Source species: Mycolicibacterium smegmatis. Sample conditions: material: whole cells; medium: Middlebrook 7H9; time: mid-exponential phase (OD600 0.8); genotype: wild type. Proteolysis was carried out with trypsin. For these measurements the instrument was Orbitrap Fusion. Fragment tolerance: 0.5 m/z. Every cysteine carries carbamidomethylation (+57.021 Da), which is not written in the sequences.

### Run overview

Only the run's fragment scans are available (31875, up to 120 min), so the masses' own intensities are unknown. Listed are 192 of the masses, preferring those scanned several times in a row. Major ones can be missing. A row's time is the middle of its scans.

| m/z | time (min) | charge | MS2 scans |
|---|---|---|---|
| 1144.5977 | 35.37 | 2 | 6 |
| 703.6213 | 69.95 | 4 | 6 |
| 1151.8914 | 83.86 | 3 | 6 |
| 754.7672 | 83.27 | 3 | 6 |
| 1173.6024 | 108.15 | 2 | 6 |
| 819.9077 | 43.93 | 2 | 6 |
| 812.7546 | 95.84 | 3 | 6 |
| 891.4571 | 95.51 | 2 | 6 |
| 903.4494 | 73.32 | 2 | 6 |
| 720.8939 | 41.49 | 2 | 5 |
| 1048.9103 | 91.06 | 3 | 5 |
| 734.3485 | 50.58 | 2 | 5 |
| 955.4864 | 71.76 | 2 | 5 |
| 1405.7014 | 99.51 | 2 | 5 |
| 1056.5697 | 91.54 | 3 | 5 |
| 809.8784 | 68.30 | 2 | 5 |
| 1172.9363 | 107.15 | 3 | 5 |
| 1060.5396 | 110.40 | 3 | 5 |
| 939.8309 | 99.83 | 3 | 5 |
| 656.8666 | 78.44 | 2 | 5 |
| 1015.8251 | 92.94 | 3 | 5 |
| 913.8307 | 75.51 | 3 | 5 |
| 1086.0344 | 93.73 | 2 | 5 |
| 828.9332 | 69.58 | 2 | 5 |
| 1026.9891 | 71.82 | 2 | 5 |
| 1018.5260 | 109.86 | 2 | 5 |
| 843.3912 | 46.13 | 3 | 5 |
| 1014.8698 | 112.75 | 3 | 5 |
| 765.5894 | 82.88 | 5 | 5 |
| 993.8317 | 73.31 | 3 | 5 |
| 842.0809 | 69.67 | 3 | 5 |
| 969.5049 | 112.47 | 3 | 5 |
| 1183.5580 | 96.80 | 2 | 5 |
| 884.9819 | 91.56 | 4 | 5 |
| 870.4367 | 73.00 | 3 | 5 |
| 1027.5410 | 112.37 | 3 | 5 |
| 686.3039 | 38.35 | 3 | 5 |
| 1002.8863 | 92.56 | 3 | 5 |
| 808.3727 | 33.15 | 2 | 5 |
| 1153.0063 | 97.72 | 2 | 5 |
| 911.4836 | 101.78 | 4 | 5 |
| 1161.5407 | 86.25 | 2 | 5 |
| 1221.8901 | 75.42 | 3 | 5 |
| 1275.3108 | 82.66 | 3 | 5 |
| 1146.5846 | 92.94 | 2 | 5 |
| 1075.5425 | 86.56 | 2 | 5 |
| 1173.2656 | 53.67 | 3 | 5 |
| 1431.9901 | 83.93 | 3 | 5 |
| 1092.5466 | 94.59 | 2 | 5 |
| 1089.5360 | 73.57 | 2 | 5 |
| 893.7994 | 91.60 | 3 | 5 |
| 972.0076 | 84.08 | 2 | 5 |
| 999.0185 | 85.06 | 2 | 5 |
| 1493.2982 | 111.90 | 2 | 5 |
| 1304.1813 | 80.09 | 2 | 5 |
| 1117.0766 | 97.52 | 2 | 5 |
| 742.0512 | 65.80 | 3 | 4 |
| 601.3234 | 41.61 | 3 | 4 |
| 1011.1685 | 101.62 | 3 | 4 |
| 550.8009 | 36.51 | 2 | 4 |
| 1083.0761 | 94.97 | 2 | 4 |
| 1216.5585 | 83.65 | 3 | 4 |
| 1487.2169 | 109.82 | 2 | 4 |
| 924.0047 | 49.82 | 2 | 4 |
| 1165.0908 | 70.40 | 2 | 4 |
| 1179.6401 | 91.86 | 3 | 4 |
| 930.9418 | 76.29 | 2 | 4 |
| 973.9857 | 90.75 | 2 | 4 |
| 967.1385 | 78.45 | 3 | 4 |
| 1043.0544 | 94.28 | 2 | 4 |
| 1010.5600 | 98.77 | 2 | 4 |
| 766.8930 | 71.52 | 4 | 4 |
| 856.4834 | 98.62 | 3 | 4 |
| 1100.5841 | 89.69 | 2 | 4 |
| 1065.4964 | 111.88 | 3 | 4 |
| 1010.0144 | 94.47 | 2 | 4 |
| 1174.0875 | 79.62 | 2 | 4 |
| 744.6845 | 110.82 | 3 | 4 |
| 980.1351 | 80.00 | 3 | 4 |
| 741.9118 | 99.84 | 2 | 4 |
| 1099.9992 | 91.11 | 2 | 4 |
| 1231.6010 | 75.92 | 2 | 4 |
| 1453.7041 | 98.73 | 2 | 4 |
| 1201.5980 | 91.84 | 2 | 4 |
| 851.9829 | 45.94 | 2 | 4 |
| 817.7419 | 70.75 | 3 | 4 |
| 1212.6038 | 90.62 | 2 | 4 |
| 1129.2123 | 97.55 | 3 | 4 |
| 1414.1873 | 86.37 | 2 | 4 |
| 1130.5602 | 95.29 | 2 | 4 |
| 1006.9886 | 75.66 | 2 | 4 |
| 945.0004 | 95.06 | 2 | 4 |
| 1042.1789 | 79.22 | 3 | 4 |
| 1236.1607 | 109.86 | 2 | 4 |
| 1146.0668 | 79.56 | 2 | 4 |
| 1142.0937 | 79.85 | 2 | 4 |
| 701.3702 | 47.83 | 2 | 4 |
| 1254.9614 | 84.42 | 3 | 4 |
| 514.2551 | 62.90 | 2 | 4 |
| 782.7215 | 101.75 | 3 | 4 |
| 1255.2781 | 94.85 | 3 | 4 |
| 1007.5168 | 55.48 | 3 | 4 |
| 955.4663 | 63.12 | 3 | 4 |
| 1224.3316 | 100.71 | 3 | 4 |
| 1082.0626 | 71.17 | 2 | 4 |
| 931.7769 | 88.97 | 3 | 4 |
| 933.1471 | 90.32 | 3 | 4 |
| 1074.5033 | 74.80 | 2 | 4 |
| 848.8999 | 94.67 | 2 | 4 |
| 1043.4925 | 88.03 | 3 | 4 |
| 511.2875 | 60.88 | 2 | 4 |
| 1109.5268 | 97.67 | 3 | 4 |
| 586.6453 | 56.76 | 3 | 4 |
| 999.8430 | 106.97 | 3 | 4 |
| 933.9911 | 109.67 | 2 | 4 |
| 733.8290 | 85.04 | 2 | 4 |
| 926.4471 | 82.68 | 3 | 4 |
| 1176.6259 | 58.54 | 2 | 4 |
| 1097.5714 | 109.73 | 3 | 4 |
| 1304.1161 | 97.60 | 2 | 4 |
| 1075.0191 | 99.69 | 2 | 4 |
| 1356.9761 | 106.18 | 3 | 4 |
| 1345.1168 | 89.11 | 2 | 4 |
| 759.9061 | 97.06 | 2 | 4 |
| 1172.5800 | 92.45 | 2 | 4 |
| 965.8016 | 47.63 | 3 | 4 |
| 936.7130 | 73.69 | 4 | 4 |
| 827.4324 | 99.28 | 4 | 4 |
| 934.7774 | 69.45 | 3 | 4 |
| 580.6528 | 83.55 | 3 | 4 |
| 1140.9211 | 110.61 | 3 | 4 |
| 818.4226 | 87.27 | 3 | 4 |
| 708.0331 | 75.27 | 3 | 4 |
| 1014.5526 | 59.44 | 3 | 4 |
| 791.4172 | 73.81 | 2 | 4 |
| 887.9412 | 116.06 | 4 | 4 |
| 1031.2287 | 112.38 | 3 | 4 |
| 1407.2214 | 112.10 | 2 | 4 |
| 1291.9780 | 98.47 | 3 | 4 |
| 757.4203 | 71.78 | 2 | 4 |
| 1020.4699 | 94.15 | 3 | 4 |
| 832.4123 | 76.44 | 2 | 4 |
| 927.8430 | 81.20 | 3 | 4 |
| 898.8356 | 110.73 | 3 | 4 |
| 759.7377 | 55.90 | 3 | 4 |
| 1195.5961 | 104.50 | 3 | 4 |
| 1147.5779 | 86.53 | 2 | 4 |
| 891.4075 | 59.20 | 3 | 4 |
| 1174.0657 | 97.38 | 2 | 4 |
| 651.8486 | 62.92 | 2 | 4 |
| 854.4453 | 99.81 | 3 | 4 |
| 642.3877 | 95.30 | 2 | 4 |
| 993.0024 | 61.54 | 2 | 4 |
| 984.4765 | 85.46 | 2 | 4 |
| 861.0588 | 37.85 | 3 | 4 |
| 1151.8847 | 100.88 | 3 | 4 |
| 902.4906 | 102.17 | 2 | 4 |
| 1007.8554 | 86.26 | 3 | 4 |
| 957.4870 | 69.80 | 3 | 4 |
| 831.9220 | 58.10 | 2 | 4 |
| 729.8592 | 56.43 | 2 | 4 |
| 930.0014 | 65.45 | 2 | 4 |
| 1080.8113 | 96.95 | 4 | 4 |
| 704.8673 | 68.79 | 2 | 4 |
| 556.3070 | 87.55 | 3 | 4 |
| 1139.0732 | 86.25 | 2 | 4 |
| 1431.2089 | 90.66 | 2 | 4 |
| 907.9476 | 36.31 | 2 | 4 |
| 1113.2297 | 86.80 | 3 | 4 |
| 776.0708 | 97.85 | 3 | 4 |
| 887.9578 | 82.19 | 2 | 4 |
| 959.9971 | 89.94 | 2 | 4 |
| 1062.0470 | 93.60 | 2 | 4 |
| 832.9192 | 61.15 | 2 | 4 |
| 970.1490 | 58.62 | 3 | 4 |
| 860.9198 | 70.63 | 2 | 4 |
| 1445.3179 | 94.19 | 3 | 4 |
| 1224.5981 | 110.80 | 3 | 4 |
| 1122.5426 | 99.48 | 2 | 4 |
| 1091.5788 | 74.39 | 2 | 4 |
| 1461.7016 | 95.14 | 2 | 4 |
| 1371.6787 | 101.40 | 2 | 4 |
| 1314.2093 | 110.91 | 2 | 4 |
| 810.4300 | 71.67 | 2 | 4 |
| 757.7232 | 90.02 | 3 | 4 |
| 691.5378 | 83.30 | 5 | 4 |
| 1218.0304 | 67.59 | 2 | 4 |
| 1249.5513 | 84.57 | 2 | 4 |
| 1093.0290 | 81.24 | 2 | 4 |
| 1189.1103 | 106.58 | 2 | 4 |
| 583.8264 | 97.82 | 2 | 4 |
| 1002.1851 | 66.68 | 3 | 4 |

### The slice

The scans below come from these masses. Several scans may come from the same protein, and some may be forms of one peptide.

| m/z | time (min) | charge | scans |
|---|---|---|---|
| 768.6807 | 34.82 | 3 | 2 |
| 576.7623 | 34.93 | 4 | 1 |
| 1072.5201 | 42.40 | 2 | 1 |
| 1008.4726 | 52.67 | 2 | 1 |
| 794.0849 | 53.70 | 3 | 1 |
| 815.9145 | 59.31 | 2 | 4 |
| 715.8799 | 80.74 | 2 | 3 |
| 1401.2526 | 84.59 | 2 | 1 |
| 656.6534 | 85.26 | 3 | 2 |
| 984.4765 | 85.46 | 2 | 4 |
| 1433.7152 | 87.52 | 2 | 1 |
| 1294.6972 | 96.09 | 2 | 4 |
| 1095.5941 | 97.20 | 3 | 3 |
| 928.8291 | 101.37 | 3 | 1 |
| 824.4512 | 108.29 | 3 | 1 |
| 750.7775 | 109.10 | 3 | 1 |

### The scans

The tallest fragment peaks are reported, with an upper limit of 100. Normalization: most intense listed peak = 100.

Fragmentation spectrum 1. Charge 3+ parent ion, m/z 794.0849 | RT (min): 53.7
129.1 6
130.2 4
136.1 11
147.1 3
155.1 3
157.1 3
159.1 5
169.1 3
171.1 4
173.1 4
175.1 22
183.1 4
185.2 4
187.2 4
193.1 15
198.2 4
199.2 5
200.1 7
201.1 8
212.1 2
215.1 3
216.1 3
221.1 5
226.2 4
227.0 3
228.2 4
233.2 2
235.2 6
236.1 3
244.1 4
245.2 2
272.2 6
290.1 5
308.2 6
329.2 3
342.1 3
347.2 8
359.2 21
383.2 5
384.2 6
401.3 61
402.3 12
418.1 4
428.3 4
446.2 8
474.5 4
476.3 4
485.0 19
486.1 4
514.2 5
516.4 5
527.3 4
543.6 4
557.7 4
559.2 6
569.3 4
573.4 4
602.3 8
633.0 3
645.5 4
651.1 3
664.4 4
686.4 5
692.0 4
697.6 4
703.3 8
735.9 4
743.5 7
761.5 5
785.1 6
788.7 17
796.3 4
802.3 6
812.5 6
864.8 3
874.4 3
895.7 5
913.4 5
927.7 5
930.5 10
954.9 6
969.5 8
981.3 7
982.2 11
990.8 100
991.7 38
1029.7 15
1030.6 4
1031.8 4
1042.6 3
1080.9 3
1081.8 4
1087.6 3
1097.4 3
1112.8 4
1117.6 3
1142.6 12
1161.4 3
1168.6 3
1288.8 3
Ranking:
#1 RGITVLGDRPPMVSVTNADPER 0.99
Identified fragments: 175.1 = y_1 +R | 401.3 = y_3 +PE | 802.3 = y_7 | 1087.6 = y_10 +VSV | 428.3 = b_4 | 527.3 = b_5 +V | 812.5 = b_8 +LGD | 485.0 = b_9^2 +R | 990.8 = b_19^2 | 129.1 = a_1 | 402.3 = y_3 M+1

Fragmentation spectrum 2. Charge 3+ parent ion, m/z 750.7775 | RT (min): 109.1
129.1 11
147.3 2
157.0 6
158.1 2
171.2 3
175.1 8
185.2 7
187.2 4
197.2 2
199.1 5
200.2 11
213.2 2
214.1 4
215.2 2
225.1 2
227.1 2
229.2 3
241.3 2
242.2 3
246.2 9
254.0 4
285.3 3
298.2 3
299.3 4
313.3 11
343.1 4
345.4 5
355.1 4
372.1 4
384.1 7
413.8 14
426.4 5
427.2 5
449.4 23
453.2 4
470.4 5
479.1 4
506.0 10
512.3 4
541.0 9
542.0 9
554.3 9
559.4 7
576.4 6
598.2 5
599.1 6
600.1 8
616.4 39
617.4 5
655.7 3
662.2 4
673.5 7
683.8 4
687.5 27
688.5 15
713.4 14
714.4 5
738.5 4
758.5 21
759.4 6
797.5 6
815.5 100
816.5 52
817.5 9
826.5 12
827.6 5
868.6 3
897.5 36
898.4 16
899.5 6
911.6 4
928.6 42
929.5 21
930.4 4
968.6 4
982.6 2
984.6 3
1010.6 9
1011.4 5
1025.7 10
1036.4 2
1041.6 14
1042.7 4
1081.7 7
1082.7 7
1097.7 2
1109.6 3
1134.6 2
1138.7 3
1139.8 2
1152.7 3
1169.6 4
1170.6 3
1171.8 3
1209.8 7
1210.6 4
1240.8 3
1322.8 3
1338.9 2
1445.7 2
Ranking:
#1 GAKDVELLALAQLIGAAGTLVAR 0.99
Identified fragments: 175.1 = y_1 +R | 246.2 = y_2 +A | 559.4 = y_5 +TLV | 616.4 = y_6 +G | 687.5 = y_7 +A | 758.5 = y_8 +A | 815.5 = y_9 +G | 928.6 = y_10 +I | 1041.6 = y_11 +L | 1169.6 = y_12 +Q | 1240.8 = y_13 +A | 129.1 = b_2 +GA | 713.4 = b_7 | 826.5 = b_8 +L | 413.8 = b_8^2 | 897.5 = b_9 +A | 449.4 = b_9^2 | 1010.6 = b_10 +L | 506.0 = b_10^2 | 1081.7 = b_11 +A | 1209.8 = b_12 +Q | 1322.8 = b_13 +L | 797.5 = y_9-18 | 1152.7 = y_12-17 | 982.6 = a_10 | 617.4 = y_6 M+1 | 688.5 = y_7 M+1 | 714.4 = b_7 M+1 | 759.4 = y_8 M+1 | 816.5 = y_9 M+1 | 827.6 = b_8 M+1 | 898.4 = b_9 M+1 | 929.5 = y_10 M+1 | 1042.7 = y_11 M+1 | 1170.6 = y_12 M+1 | 1210.6 = b_12 M+1

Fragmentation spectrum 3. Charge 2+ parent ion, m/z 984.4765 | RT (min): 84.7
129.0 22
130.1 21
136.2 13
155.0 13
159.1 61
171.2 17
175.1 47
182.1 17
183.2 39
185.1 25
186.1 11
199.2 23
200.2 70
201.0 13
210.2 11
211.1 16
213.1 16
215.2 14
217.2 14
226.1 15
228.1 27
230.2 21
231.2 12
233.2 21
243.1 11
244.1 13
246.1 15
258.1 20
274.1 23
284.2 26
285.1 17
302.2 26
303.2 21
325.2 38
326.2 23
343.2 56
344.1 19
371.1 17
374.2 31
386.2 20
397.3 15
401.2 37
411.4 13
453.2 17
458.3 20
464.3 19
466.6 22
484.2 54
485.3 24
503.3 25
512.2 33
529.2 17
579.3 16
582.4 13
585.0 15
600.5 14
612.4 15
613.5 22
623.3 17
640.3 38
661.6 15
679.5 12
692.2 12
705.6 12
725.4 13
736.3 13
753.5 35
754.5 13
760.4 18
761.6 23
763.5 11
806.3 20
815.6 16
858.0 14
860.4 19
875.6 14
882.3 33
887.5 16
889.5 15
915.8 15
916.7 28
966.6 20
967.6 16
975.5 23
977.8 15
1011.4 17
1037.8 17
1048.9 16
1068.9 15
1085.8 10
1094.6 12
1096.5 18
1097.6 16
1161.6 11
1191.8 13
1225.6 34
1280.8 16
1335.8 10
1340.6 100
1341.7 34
Ranking:
#1 QVDWVDEITELHEAGAR 0.99
Identified fragments: 175.1 = y_1 +R | 246.1 = y_2 +A | 303.2 = y_3 +G | 374.2 = y_4 +A | 503.3 = y_5 +E | 640.3 = y_6 +H | 753.5 = y_7 +L | 882.3 = y_8 +E | 1096.5 = y_10 +IT | 1225.6 = y_11 +E | 613.5 = y_11^2 | 1340.6 = y_12 +D | 228.1 = b_2 +QV | 343.2 = b_3 +D | 529.2 = b_4 +W | 623.3 = y_6-17 | 210.2 = b_2-18 | 211.1 = b_2-17 | 325.2 = b_3-18 | 512.2 = b_4-17 | 725.4 = b_6-18 | 200.2 = a_2 | 975.5 = prec-18^2 | 159.1 = imm. W | 754.5 = y_7 M+1 | 1341.7 = y_12 M+1

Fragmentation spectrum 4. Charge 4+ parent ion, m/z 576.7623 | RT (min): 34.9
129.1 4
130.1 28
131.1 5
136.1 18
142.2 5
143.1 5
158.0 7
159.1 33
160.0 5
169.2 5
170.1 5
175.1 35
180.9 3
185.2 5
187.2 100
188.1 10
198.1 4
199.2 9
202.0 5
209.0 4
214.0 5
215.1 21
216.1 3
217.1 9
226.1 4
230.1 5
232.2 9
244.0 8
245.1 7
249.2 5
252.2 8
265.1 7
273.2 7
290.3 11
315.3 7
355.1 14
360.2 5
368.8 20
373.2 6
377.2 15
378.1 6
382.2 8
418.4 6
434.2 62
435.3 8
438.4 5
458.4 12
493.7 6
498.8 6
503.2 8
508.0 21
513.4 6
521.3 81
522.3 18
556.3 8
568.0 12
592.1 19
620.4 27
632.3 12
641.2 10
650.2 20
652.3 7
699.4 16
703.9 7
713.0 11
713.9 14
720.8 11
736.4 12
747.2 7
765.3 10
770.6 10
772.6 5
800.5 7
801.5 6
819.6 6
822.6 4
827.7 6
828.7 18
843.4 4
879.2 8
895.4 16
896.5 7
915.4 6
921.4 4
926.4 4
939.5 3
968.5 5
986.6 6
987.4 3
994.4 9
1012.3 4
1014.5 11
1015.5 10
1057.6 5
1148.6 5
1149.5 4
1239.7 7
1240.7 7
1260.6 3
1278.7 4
Ranking:
#1 TIYEHDRVPAGWNDESGSDR 0.99
Identified fragments: 175.1 = y_1 +R | 290.3 = y_2 +D | 377.2 = y_3 +S | 434.2 = y_4 +G | 521.3 = y_5 +S | 650.2 = y_6 +E | 765.3 = y_7 +D | 215.1 = b_2 +TI | 915.4 = b_7 | 458.4 = b_7^2 | 1014.5 = b_8 +V | 508.0 = b_8^2 | 556.3 = b_9^2 +P | 592.1 = b_10^2 +A | 1239.7 = b_11 +G | 620.4 = b_11^2 | 770.6 = b_13^2 +WN | 503.2 = y_5-18 | 632.3 = y_6-18 | 747.2 = y_7-18 | 187.2 = a_2 | 136.1 = imm. Y | 159.1 = imm. W | 435.3 = y_4 M+1 | 522.3 = y_5 M+1

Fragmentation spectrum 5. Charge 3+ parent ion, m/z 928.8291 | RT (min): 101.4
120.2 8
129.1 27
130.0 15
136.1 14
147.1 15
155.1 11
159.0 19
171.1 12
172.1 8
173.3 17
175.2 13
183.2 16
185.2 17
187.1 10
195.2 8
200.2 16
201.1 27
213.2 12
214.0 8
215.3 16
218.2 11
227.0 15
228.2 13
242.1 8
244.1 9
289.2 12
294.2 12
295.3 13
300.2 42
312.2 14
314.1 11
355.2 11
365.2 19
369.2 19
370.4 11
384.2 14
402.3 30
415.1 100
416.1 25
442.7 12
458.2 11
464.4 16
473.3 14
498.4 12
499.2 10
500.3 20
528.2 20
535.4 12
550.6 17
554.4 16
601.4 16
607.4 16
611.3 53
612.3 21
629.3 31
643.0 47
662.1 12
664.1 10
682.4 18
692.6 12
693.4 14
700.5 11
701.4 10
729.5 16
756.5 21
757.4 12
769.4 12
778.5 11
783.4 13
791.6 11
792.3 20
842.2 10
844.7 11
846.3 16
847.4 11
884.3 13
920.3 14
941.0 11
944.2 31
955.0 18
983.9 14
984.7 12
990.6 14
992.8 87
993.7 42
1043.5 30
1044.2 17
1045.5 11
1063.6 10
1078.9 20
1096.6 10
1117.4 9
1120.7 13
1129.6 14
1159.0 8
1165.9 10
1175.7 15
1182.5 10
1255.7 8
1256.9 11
Ranking:
#1 (pyro)-QGMDLTATPPVAVAGHSQGVLAVQALAAK 0.99
Identified fragments: 147.1 = y_1 +K | 218.2 = y_2 +A | 289.2 = y_3 +A | 402.3 = y_4 +L | 473.3 = y_5 +A | 601.4 = y_6 +Q | 700.5 = y_7 +V | 1255.7 = y_13 | 846.3 = y_18^2 | 944.2 = y_20^2 +PV | 992.8 = y_21^2 +P | 1129.6 = y_24^2 +TAT | 300.2 = b_3 +(pyro)-QGM | 415.1 = b_4 +D | 528.2 = b_5 +L | 629.3 = b_6 +T | 200.2 = y_2-18 | 611.3 = b_6-18 | 500.3 = a_5 | 682.4 = b_7-18 or y_7-18 | 416.1 = b_4 M+1

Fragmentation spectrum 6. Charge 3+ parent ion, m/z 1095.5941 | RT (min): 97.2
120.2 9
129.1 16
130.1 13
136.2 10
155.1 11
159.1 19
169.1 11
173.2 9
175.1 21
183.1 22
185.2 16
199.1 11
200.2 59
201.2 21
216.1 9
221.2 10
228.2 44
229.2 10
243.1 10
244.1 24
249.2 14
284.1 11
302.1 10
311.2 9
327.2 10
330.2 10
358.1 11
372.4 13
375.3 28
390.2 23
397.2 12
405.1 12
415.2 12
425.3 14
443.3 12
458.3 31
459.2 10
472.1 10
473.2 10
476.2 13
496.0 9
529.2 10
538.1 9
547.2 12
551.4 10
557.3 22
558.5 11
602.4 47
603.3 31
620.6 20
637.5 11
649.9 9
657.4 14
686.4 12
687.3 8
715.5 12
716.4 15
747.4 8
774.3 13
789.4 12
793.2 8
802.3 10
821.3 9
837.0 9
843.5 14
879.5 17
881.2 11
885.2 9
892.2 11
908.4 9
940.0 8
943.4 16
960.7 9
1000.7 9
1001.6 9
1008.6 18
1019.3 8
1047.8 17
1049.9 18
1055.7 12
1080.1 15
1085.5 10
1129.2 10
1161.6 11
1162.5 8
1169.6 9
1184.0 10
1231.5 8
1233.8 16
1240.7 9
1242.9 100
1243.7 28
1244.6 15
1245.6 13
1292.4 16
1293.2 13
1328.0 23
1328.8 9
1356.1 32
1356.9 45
Ranking:
#1 NLFTVGAVPEVARPWSSYAPTVVKLPDGSVK 0.90
Identified fragments: 390.2 = y_4 | 602.4 = y_6 +PD | 715.5 = y_7 +L | 843.5 = y_8 +K | 620.6 = y_12^2 | 1129.2 = y_21^2 | 1356.1 = y_26^2 | 228.2 = b_2 +NL | 375.3 = b_3 +F | 476.2 = b_4 +T | 129.1 = y_1-18 | 458.3 = b_4-18 | 557.3 = b_5-18 | 686.4 = b_7-17 | 200.2 = a_2 | 120.2 = imm. F | 136.2 = imm. Y | 159.1 = imm. W | 459.2 = b_4-18 M+1

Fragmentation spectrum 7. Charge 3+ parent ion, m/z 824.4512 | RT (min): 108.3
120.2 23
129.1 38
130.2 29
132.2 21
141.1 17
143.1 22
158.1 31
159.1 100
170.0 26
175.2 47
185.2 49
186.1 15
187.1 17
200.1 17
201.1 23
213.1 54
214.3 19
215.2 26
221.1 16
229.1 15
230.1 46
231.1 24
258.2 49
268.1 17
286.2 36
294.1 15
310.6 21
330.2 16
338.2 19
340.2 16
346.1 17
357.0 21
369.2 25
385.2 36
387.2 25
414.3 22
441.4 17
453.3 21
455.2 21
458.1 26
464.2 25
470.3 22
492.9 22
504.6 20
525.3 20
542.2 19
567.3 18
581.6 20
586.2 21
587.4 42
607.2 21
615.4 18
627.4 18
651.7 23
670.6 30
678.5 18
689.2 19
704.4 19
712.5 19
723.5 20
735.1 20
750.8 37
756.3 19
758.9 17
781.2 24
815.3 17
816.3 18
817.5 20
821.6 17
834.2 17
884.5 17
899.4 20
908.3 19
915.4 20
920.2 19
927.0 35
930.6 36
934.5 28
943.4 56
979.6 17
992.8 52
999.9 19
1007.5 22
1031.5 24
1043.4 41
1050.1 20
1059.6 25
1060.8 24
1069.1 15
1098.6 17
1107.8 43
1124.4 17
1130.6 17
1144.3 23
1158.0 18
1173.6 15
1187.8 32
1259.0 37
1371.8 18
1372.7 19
Ranking:
#1 WAETVGLDVELAKELTESILVR 0.99
Identified fragments: 175.2 = y_1 +R | 817.5 = y_7 | 930.6 = y_8 +L | 1059.6 = y_9 +E | 1187.8 = y_10 +K | 1259.0 = y_11 +A | 1371.8 = y_12 +L | 750.8 = y_13^2 +E | 992.8 = y_18^2 | 1107.8 = y_20^2 +ET | 258.2 = b_2 +WA | 158.1 = y_1-17 | 230.1 = a_2 | 369.2 = b_3-18 or y_3-18 | 387.2 = b_3 or y_3 | 587.4 = b_5 or y_5 | 943.4 = y_17^2 or b_17^2 | 1043.4 = y_19^2 or b_19^2 | 159.1 = imm. W | 1372.7 = y_12 M+1

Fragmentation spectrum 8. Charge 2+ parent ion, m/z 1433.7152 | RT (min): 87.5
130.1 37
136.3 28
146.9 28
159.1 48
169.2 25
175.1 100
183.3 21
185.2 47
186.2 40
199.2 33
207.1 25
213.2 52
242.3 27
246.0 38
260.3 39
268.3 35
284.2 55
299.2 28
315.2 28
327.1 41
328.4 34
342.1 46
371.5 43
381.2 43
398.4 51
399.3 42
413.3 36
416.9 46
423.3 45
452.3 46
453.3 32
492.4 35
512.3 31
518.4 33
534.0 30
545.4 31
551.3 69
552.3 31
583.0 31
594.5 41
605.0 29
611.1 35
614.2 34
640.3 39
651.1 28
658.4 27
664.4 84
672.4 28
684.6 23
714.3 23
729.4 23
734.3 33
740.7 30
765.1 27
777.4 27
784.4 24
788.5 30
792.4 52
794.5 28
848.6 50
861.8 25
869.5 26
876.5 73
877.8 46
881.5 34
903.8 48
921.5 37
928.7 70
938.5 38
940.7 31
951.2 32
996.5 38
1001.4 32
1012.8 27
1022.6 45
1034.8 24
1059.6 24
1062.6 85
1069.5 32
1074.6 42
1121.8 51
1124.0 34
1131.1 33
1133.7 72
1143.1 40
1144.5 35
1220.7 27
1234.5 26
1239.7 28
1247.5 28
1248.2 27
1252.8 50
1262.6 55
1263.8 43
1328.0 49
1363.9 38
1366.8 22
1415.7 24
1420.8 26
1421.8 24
Ranking:
#1 IVAAAANAGHWAELAGGGQVTEQIFNDR 0.99
Identified fragments: 175.1 = y_1 +R | 551.3 = y_4 +FND | 792.4 = y_6 +QI | 921.5 = y_7 +E | 1022.6 = y_8 +T | 1420.8 = y_13 | 213.2 = b_2 +IV | 284.2 = b_3 +A | 876.5 = b_10 | 1062.6 = b_11 +W | 1133.7 = b_12 +A | 1262.6 = b_13 +E | 185.2 = a_2 | 664.4 = y_5 or b_8-18 | 159.1 = imm. W | 552.3 = y_4 M+1 | 1263.8 = b_13 M+1 | 1421.8 = y_13 M+1

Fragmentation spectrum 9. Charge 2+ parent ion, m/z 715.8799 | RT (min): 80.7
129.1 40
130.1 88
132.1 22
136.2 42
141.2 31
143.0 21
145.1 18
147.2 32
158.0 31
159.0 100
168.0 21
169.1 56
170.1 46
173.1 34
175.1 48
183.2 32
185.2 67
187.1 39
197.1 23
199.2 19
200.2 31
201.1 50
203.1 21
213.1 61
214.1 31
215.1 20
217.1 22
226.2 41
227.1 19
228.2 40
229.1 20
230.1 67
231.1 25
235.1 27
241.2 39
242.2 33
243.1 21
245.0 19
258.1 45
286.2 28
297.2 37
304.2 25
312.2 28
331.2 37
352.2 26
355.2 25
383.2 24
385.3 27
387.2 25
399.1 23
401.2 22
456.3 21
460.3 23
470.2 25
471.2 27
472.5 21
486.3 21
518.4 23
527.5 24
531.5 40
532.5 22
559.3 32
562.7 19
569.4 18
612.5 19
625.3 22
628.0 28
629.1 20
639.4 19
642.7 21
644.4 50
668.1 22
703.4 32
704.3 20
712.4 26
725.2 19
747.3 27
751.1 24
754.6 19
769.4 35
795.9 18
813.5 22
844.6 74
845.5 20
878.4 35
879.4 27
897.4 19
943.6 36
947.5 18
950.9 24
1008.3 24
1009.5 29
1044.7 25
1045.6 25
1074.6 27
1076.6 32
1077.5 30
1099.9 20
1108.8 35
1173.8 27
Relative to scan 7, the neutral mass is about 1040.59 Da lighter. Shared peaks include scan 7's b_2. Shifted by that mass, divided by the ion's charge: scan 7's y_10 to 147.2 (y_1 here), y_12 to 331.2 (y_3 here), y_18^2 to 472.5 (y_9^2 here).
Ranking:
#1 WAETVGLDVELAK 0.99
Identified fragments: 147.2 = y_1 +K | 331.2 = y_3 +LA | 460.3 = y_4 +E | 559.3 = y_5 +V | 844.6 = y_8 +GLD | 943.6 = y_9 +V | 472.5 = y_9^2 | 1044.7 = y_10 +T | 1173.8 = y_11 +E | 258.1 = b_2 +WA | 387.2 = b_3 +E | 644.4 = b_6 +TVG | 129.1 = y_1-18 | 200.2 = y_2-18 | 470.2 = b_4-18 | 569.4 = b_5-18 | 230.1 = a_2 | 845.5 = y_8 M+1

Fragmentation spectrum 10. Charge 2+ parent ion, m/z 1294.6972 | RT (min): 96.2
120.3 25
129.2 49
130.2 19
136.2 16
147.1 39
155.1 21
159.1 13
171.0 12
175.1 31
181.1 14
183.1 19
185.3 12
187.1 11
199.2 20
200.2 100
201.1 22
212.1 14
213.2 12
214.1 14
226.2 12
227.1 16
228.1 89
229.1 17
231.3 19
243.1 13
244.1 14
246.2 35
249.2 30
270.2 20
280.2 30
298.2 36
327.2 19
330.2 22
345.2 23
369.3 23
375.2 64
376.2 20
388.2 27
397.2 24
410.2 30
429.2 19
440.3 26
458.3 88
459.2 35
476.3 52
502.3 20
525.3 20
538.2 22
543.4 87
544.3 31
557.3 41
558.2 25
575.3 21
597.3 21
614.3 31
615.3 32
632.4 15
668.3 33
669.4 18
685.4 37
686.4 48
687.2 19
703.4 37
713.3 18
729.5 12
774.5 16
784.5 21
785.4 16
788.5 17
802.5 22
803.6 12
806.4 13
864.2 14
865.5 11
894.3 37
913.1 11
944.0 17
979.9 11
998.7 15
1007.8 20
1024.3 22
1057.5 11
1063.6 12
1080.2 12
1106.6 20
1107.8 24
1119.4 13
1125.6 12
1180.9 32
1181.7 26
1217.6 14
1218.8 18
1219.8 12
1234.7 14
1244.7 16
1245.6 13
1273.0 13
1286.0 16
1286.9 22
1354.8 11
Against scan 6, this peptide measures about 696.38 Da lighter. Shared peaks include that scan's b_2, b_3 and b_4. Shifted by that mass: that scan's y_8 to 147.1 (y_1 here).
Ranking:
#1 NLFTVGAVPEVARPWSSYAPTVVK 0.99
Identified fragments: 147.1 = y_1 +K | 246.2 = y_2 +V | 345.2 = y_3 +V | 543.4 = y_5 +PT | 1234.7 = y_11 | 894.3 = y_16^2 | 1107.8 = y_21^2 | 228.1 = b_2 +NL | 375.2 = b_3 +F | 476.3 = b_4 +T | 575.3 = b_5 +V | 632.4 = b_6 +G | 703.4 = b_7 +A | 802.5 = b_8 +V | 1354.8 = b_13 | 129.2 = y_1-18 | 327.2 = y_3-18 | 597.3 = y_6-17 | 1217.6 = y_11-17 | 458.3 = b_4-18 | 557.3 = b_5-18 | 615.3 = b_6-17 | 685.4 = b_7-18 | 686.4 = b_7-17 | 784.5 = b_8-18 | 200.2 = a_2 | 774.5 = a_8 | 614.3 = y_6 or b_6-18 | 136.2 = imm. Y | 159.1 = imm. W | 376.2 = b_3 M+1 | 459.2 = b_4-18 M+1 | 544.3 = y_5 M+1 | 803.6 = b_8 M+1

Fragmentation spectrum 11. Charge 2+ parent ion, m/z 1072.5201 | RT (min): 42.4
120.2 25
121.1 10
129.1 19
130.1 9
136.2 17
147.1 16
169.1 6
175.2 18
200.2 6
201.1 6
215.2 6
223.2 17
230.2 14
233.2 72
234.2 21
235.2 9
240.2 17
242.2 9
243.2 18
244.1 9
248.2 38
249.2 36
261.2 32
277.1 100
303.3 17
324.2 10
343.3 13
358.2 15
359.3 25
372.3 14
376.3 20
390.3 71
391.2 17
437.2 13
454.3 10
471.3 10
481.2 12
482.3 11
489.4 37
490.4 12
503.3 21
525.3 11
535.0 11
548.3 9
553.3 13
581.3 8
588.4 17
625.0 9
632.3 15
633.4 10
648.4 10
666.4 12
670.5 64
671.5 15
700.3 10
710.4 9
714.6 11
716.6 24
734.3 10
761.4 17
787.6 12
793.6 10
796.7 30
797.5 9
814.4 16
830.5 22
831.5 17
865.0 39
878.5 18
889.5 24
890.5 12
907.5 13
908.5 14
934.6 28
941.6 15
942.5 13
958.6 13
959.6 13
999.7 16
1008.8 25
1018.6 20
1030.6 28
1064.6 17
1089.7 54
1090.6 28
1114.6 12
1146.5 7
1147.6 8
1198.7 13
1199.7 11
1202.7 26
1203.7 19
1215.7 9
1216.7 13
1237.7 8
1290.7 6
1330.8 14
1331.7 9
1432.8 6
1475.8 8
Ranking:
#1 FELYCTQIAEKEEAERK 0.99
Identified fragments: 147.1 = y_1 +K | 303.3 = y_2 +R | 503.3 = y_4 +AE | 632.3 = y_5 +E | 761.4 = y_6 +E | 889.5 = y_7 +K | 1018.6 = y_8 +E | 1089.7 = y_9 +A | 1202.7 = y_10 +I | 1330.8 = y_11 +Q | 716.6 = y_12^2 +T | 796.7 = y_13^2 +C | 934.6 = y_15^2 +LY | 277.1 = b_2 +FE | 390.3 = b_3 +L | 553.3 = b_4 +Y | 814.4 = b_6 +CT | 129.1 = y_1-18 | 372.3 = b_3-18 | 1237.7 = b_10-18 | 525.3 = a_4 | 136.2 = imm. Y | 391.2 = b_3 M+1 | 890.5 = y_7 M+1 | 1090.6 = y_9 M+1 | 1203.7 = y_10 M+1 | 1331.7 = y_11 M+1

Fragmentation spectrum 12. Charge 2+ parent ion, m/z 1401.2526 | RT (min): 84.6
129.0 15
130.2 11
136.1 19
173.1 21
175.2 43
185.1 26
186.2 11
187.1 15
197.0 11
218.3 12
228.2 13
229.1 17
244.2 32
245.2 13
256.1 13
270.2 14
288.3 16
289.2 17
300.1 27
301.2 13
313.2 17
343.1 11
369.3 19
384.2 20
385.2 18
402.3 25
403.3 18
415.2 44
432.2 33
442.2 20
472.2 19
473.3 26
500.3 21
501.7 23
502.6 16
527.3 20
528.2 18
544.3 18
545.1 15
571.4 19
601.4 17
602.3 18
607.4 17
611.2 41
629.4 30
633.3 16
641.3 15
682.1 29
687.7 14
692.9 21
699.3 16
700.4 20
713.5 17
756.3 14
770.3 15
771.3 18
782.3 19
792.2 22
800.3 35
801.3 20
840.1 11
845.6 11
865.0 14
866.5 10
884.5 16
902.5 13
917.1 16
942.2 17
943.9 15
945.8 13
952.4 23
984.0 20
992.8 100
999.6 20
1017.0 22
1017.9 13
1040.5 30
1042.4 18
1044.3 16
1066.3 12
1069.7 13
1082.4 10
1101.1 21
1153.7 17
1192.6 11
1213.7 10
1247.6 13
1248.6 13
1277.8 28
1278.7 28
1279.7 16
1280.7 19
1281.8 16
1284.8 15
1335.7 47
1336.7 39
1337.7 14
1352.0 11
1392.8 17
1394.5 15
Compared with scan 5, this peptide measures about 17.03 Da heavier. Recurring here: scan 5's y_2, y_4, y_5, y_6 and y_21^2. Moved by the same mass: scan 5's b_4 to 432.2.
Ranking:
#1 QGMDLTATPPVAVAGHSQGVLAVQALAAK 0.99
Identified fragments: 218.3 = y_2 +AK | 402.3 = y_4 +LA | 473.3 = y_5 +A | 601.4 = y_6 +Q | 771.3 = y_8 +AV | 884.5 = y_9 +L | 1040.5 = y_11 +GV | 992.8 = y_21^2 | 432.2 = b_4 | 384.2 = y_4-18 | 866.5 = y_9-18 | 300.1 = b_3-17 | 415.2 = b_4-17 | 527.3 = b_5-18 | 629.4 = b_6-17 | 699.3 = b_7-18 | 800.3 = b_8-18 | 1335.7 = b_14-17 | 289.2 = y_3 or a_3 | 700.4 = y_7 or b_7-17 | 1336.7 = b_14-17 M+1

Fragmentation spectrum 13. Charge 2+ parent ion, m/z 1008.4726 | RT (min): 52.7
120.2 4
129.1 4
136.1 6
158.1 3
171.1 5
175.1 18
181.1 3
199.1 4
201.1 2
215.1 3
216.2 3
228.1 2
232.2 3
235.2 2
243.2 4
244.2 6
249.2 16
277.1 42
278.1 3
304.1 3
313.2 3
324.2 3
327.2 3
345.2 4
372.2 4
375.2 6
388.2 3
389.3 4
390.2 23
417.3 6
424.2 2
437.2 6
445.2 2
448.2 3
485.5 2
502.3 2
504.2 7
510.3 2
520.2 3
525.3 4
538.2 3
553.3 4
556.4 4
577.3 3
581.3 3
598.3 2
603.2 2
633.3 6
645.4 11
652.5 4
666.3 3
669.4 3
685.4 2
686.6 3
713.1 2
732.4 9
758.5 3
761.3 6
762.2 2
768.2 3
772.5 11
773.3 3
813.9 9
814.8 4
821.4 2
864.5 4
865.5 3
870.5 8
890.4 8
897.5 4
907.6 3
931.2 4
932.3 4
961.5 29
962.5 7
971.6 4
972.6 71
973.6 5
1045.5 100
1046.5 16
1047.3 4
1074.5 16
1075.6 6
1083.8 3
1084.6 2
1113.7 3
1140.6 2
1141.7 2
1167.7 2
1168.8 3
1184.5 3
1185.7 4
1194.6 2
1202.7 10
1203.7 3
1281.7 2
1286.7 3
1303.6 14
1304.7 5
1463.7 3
Relative to scan 11, this peptide measures about 128.09 Da lighter. The peaks in common include scan 11's b_2, b_3 and b_4. Shifted by that mass: that scan's y_2 to 175.1 (y_1 here), y_4 to 375.2 (y_3 here), y_5 to 504.2 (y_4 here), y_6 to 633.3 (y_5 here), y_7 to 761.3 (y_6 here).
Ranking:
#1 FELYCTQIAEKEEAER 0.99
Identified fragments: 175.1 = y_1 +R | 304.1 = y_2 +E | 375.2 = y_3 +A | 504.2 = y_4 +E | 633.3 = y_5 +E | 761.3 = y_6 +K | 890.4 = y_7 +E | 961.5 = y_8 +A | 1074.5 = y_9 +I | 1202.7 = y_10 +Q | 1303.6 = y_11 +T | 1463.7 = y_12 +C | 732.4 = y_12^2 | 813.9 = y_13^2 +Y | 870.5 = y_14^2 +L | 277.1 = b_2 +FE | 390.2 = b_3 +L | 553.3 = b_4 +Y | 158.1 = y_1-17 | 1184.5 = y_10-18 | 1286.7 = y_11-17 | 372.2 = b_3-18 | 249.2 = a_2 | 525.3 = a_4 | 136.1 = imm. Y | 762.2 = y_6 M+1 | 962.5 = y_8 M+1 | 1075.6 = y_9 M+1 | 1203.7 = y_10 M+1 | 1304.7 = y_11 M+1

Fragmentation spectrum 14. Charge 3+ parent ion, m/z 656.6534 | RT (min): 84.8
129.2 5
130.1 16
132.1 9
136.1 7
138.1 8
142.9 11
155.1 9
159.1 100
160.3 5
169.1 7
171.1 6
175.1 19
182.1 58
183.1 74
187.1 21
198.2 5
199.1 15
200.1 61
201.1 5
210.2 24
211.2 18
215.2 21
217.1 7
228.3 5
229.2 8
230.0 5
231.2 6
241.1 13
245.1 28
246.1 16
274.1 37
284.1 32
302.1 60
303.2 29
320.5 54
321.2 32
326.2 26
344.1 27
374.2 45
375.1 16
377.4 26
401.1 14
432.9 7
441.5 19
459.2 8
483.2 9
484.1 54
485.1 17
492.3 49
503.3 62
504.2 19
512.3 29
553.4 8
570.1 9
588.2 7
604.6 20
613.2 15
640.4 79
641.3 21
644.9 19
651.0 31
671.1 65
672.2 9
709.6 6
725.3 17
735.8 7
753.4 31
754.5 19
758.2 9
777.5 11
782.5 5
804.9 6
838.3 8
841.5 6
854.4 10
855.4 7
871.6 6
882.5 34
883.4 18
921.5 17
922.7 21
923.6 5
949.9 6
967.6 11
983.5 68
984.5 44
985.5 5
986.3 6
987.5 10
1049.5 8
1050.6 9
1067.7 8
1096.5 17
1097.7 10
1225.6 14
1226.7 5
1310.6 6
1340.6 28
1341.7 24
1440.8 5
Same neutral mass as scan 3, in a different charge state and at about the same time. Shared peaks include that scan's y_5, y_6, y_7, y_8, y_10, y_11, y_11^2 and y_12.
Ranking:
#1 QVDWVDEITELHEAGAR 0.99
Identified fragments: 175.1 = y_1 +R | 246.1 = y_2 +A | 303.2 = y_3 +G | 374.2 = y_4 +A | 503.3 = y_5 +E | 640.4 = y_6 +H | 753.4 = y_7 +L | 377.4 = y_7^2 | 882.5 = y_8 +E | 983.5 = y_9 +T | 492.3 = y_9^2 | 1096.5 = y_10 +I | 1225.6 = y_11 +E | 613.2 = y_11^2 | 1340.6 = y_12 +D | 671.1 = y_12^2 | 229.2 = y_2-17 | 483.2 = y_9-18^2 | 210.2 = b_2-18 | 326.2 = b_3-17 | 512.3 = b_4-17 | 725.3 = b_6-18 | 854.4 = b_7-18 | 1310.6 = b_11-18 | 200.1 = a_2 | 651.0 = prec-18^3 | 159.1 = imm. W | 375.1 = y_4 M+1 | 504.2 = y_5 M+1 | 641.3 = y_6 M+1 | 754.5 = y_7 M+1 | 883.4 = y_8 M+1 | 984.5 = y_9 M+1 | 1097.7 = y_10 M+1 | 1226.7 = y_11 M+1 | 1341.7 = y_12 M+1

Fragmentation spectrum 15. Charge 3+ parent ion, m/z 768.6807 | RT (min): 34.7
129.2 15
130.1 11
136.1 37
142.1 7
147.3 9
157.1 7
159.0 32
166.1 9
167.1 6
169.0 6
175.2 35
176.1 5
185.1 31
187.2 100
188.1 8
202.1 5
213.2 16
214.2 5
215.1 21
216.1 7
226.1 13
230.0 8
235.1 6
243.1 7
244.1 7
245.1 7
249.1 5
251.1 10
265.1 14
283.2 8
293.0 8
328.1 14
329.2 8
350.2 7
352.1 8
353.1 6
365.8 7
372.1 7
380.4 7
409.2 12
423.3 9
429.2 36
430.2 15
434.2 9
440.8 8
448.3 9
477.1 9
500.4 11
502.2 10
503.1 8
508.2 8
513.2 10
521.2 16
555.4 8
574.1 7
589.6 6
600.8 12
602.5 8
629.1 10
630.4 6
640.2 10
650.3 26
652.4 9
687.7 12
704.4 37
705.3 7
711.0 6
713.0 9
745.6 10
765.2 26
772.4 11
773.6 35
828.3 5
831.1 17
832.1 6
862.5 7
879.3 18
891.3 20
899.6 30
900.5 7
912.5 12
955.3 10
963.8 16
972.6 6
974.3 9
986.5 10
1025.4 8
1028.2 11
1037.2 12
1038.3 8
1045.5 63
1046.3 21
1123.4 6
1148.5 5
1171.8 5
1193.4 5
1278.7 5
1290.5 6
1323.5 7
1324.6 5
Same neutral mass as scan 4, at another charge and at about the same time. The peaks in common include scan 4's b_2, y_1, y_4, y_5, y_6 and y_7.
Ranking:
#1 TIYEHDRVPAGWNDESGSDR 0.99
Identified fragments: 175.2 = y_1 +R | 434.2 = y_4 +GSD | 521.2 = y_5 +S | 650.3 = y_6 +E | 765.2 = y_7 +D | 879.3 = y_8 +N | 1193.4 = y_11 +AGW | 1290.5 = y_12 +P | 773.6 = y_14^2 +RV | 831.1 = y_15^2 +D | 899.6 = y_16^2 +H | 963.8 = y_17^2 +E | 1045.5 = y_18^2 +Y | 215.1 = b_2 +TI | 157.1 = y_1-18 | 704.4 = b_12-18^2 | 187.2 = a_2 | 350.2 = a_3 | 986.5 = a_8 | 136.1 = imm. Y | 159.0 = imm. W

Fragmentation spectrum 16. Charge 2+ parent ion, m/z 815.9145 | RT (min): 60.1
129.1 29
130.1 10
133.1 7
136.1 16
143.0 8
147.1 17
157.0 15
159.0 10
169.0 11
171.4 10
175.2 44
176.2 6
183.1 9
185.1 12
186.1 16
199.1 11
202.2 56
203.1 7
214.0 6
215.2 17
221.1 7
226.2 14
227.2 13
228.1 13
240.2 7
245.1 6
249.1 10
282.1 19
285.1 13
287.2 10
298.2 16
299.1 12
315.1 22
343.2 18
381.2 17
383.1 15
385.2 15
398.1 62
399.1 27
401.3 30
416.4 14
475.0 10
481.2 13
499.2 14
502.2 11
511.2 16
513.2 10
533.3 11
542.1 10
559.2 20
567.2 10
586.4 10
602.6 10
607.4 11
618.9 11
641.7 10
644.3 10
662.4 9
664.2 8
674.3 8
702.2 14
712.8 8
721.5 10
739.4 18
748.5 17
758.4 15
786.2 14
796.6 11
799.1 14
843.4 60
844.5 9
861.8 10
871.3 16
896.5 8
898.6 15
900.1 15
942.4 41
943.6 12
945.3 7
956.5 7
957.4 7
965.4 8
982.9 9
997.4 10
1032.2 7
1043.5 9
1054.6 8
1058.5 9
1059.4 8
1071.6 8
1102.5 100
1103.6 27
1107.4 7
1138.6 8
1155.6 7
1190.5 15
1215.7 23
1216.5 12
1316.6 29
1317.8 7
Ranking:
#1 SNITICVGGGIGTPER 0.99
Identified fragments: 175.2 = y_1 +R | 401.3 = y_3 +PE | 502.2 = y_4 +T | 559.2 = y_5 +G | 843.4 = y_9 | 942.4 = y_10 +V | 1102.5 = y_11 +C | 1215.7 = y_12 +I | 1316.6 = y_13 +T | 202.2 = b_2 +SN | 315.1 = b_3 +I | 185.1 = b_2-17 | 298.2 = b_3-17 | 398.1 = b_4-18 | 511.2 = b_5-18 | 1054.6 = b_11-18 | 287.2 = a_3 or y_2-17 | 844.5 = y_9 M+1 | 943.6 = y_10 M+1 | 1103.6 = y_11 M+1 | 1216.5 = y_12 M+1

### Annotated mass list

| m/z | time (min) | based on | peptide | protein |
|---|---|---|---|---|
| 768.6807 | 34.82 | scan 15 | TIYEHDRVPAGWNDESGSDR | Fatty acid synthase (I7GCU8) |
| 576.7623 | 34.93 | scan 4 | TIYEHDRVPAGWNDESGSDR | Fatty acid synthase (I7GCU8) |
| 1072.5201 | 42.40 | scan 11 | FELYCTQIAEKEEAERK | Fatty acid synthase (I7GCU8) |
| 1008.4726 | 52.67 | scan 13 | FELYCTQIAEKEEAER | Fatty acid synthase (I7GCU8) |
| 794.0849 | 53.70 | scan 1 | RGITVLGDRPPMVSVTNADPER | Fatty acid synthase (I7GCU8) |
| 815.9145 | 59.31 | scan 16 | SNITICVGGGIGTPER | Fatty acid synthase (I7GCU8) |
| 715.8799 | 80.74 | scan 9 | WAETVGLDVELAK | Fatty acid synthase (I7GCU8) |
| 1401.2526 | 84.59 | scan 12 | QGMDLTATPPVAVAGHSQGVLAVQALAAK | Fatty acid synthase (I7GCU8) |
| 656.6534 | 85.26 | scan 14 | QVDWVDEITELHEAGAR | Fatty acid synthase (I7GCU8) |
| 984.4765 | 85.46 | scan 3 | QVDWVDEITELHEAGAR | Fatty acid synthase (I7GCU8) |
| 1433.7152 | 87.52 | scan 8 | IVAAAANAGHWAELAGGGQVTEQIFNDR | Fatty acid synthase (I7GCU8) |
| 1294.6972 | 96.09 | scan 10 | NLFTVGAVPEVARPWSSYAPTVVK | Fatty acid synthase (I7GCU8) |
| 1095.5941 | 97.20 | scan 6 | NLFTVGAVPEVARPWSSYAPTVVKLPDGSVK | Fatty acid synthase (I7GCU8) |
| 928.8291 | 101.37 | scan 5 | (pyro)-QGMDLTATPPVAVAGHSQGVLAVQALAAK | Fatty acid synthase (I7GCU8) |
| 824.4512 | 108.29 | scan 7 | WAETVGLDVELAKELTESILVR | Fatty acid synthase (I7GCU8) |
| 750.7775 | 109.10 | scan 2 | GAKDVELLALAQLIGAAGTLVAR | Fatty acid synthase (I7GCU8) |

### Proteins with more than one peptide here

- Scans 1, 2, 3, 4, 5, 6, 7, 8, 9, 10, 11, 12, 13, 14, 15 and 16: 13 peptides of Fatty acid synthase (MSMEI_4637, I7GCU8). These scans cover residues 2-21, 143-194, 196-217, 258-274, 311-349, 386-416, 444-471 and 605-620 of its 3089 residues.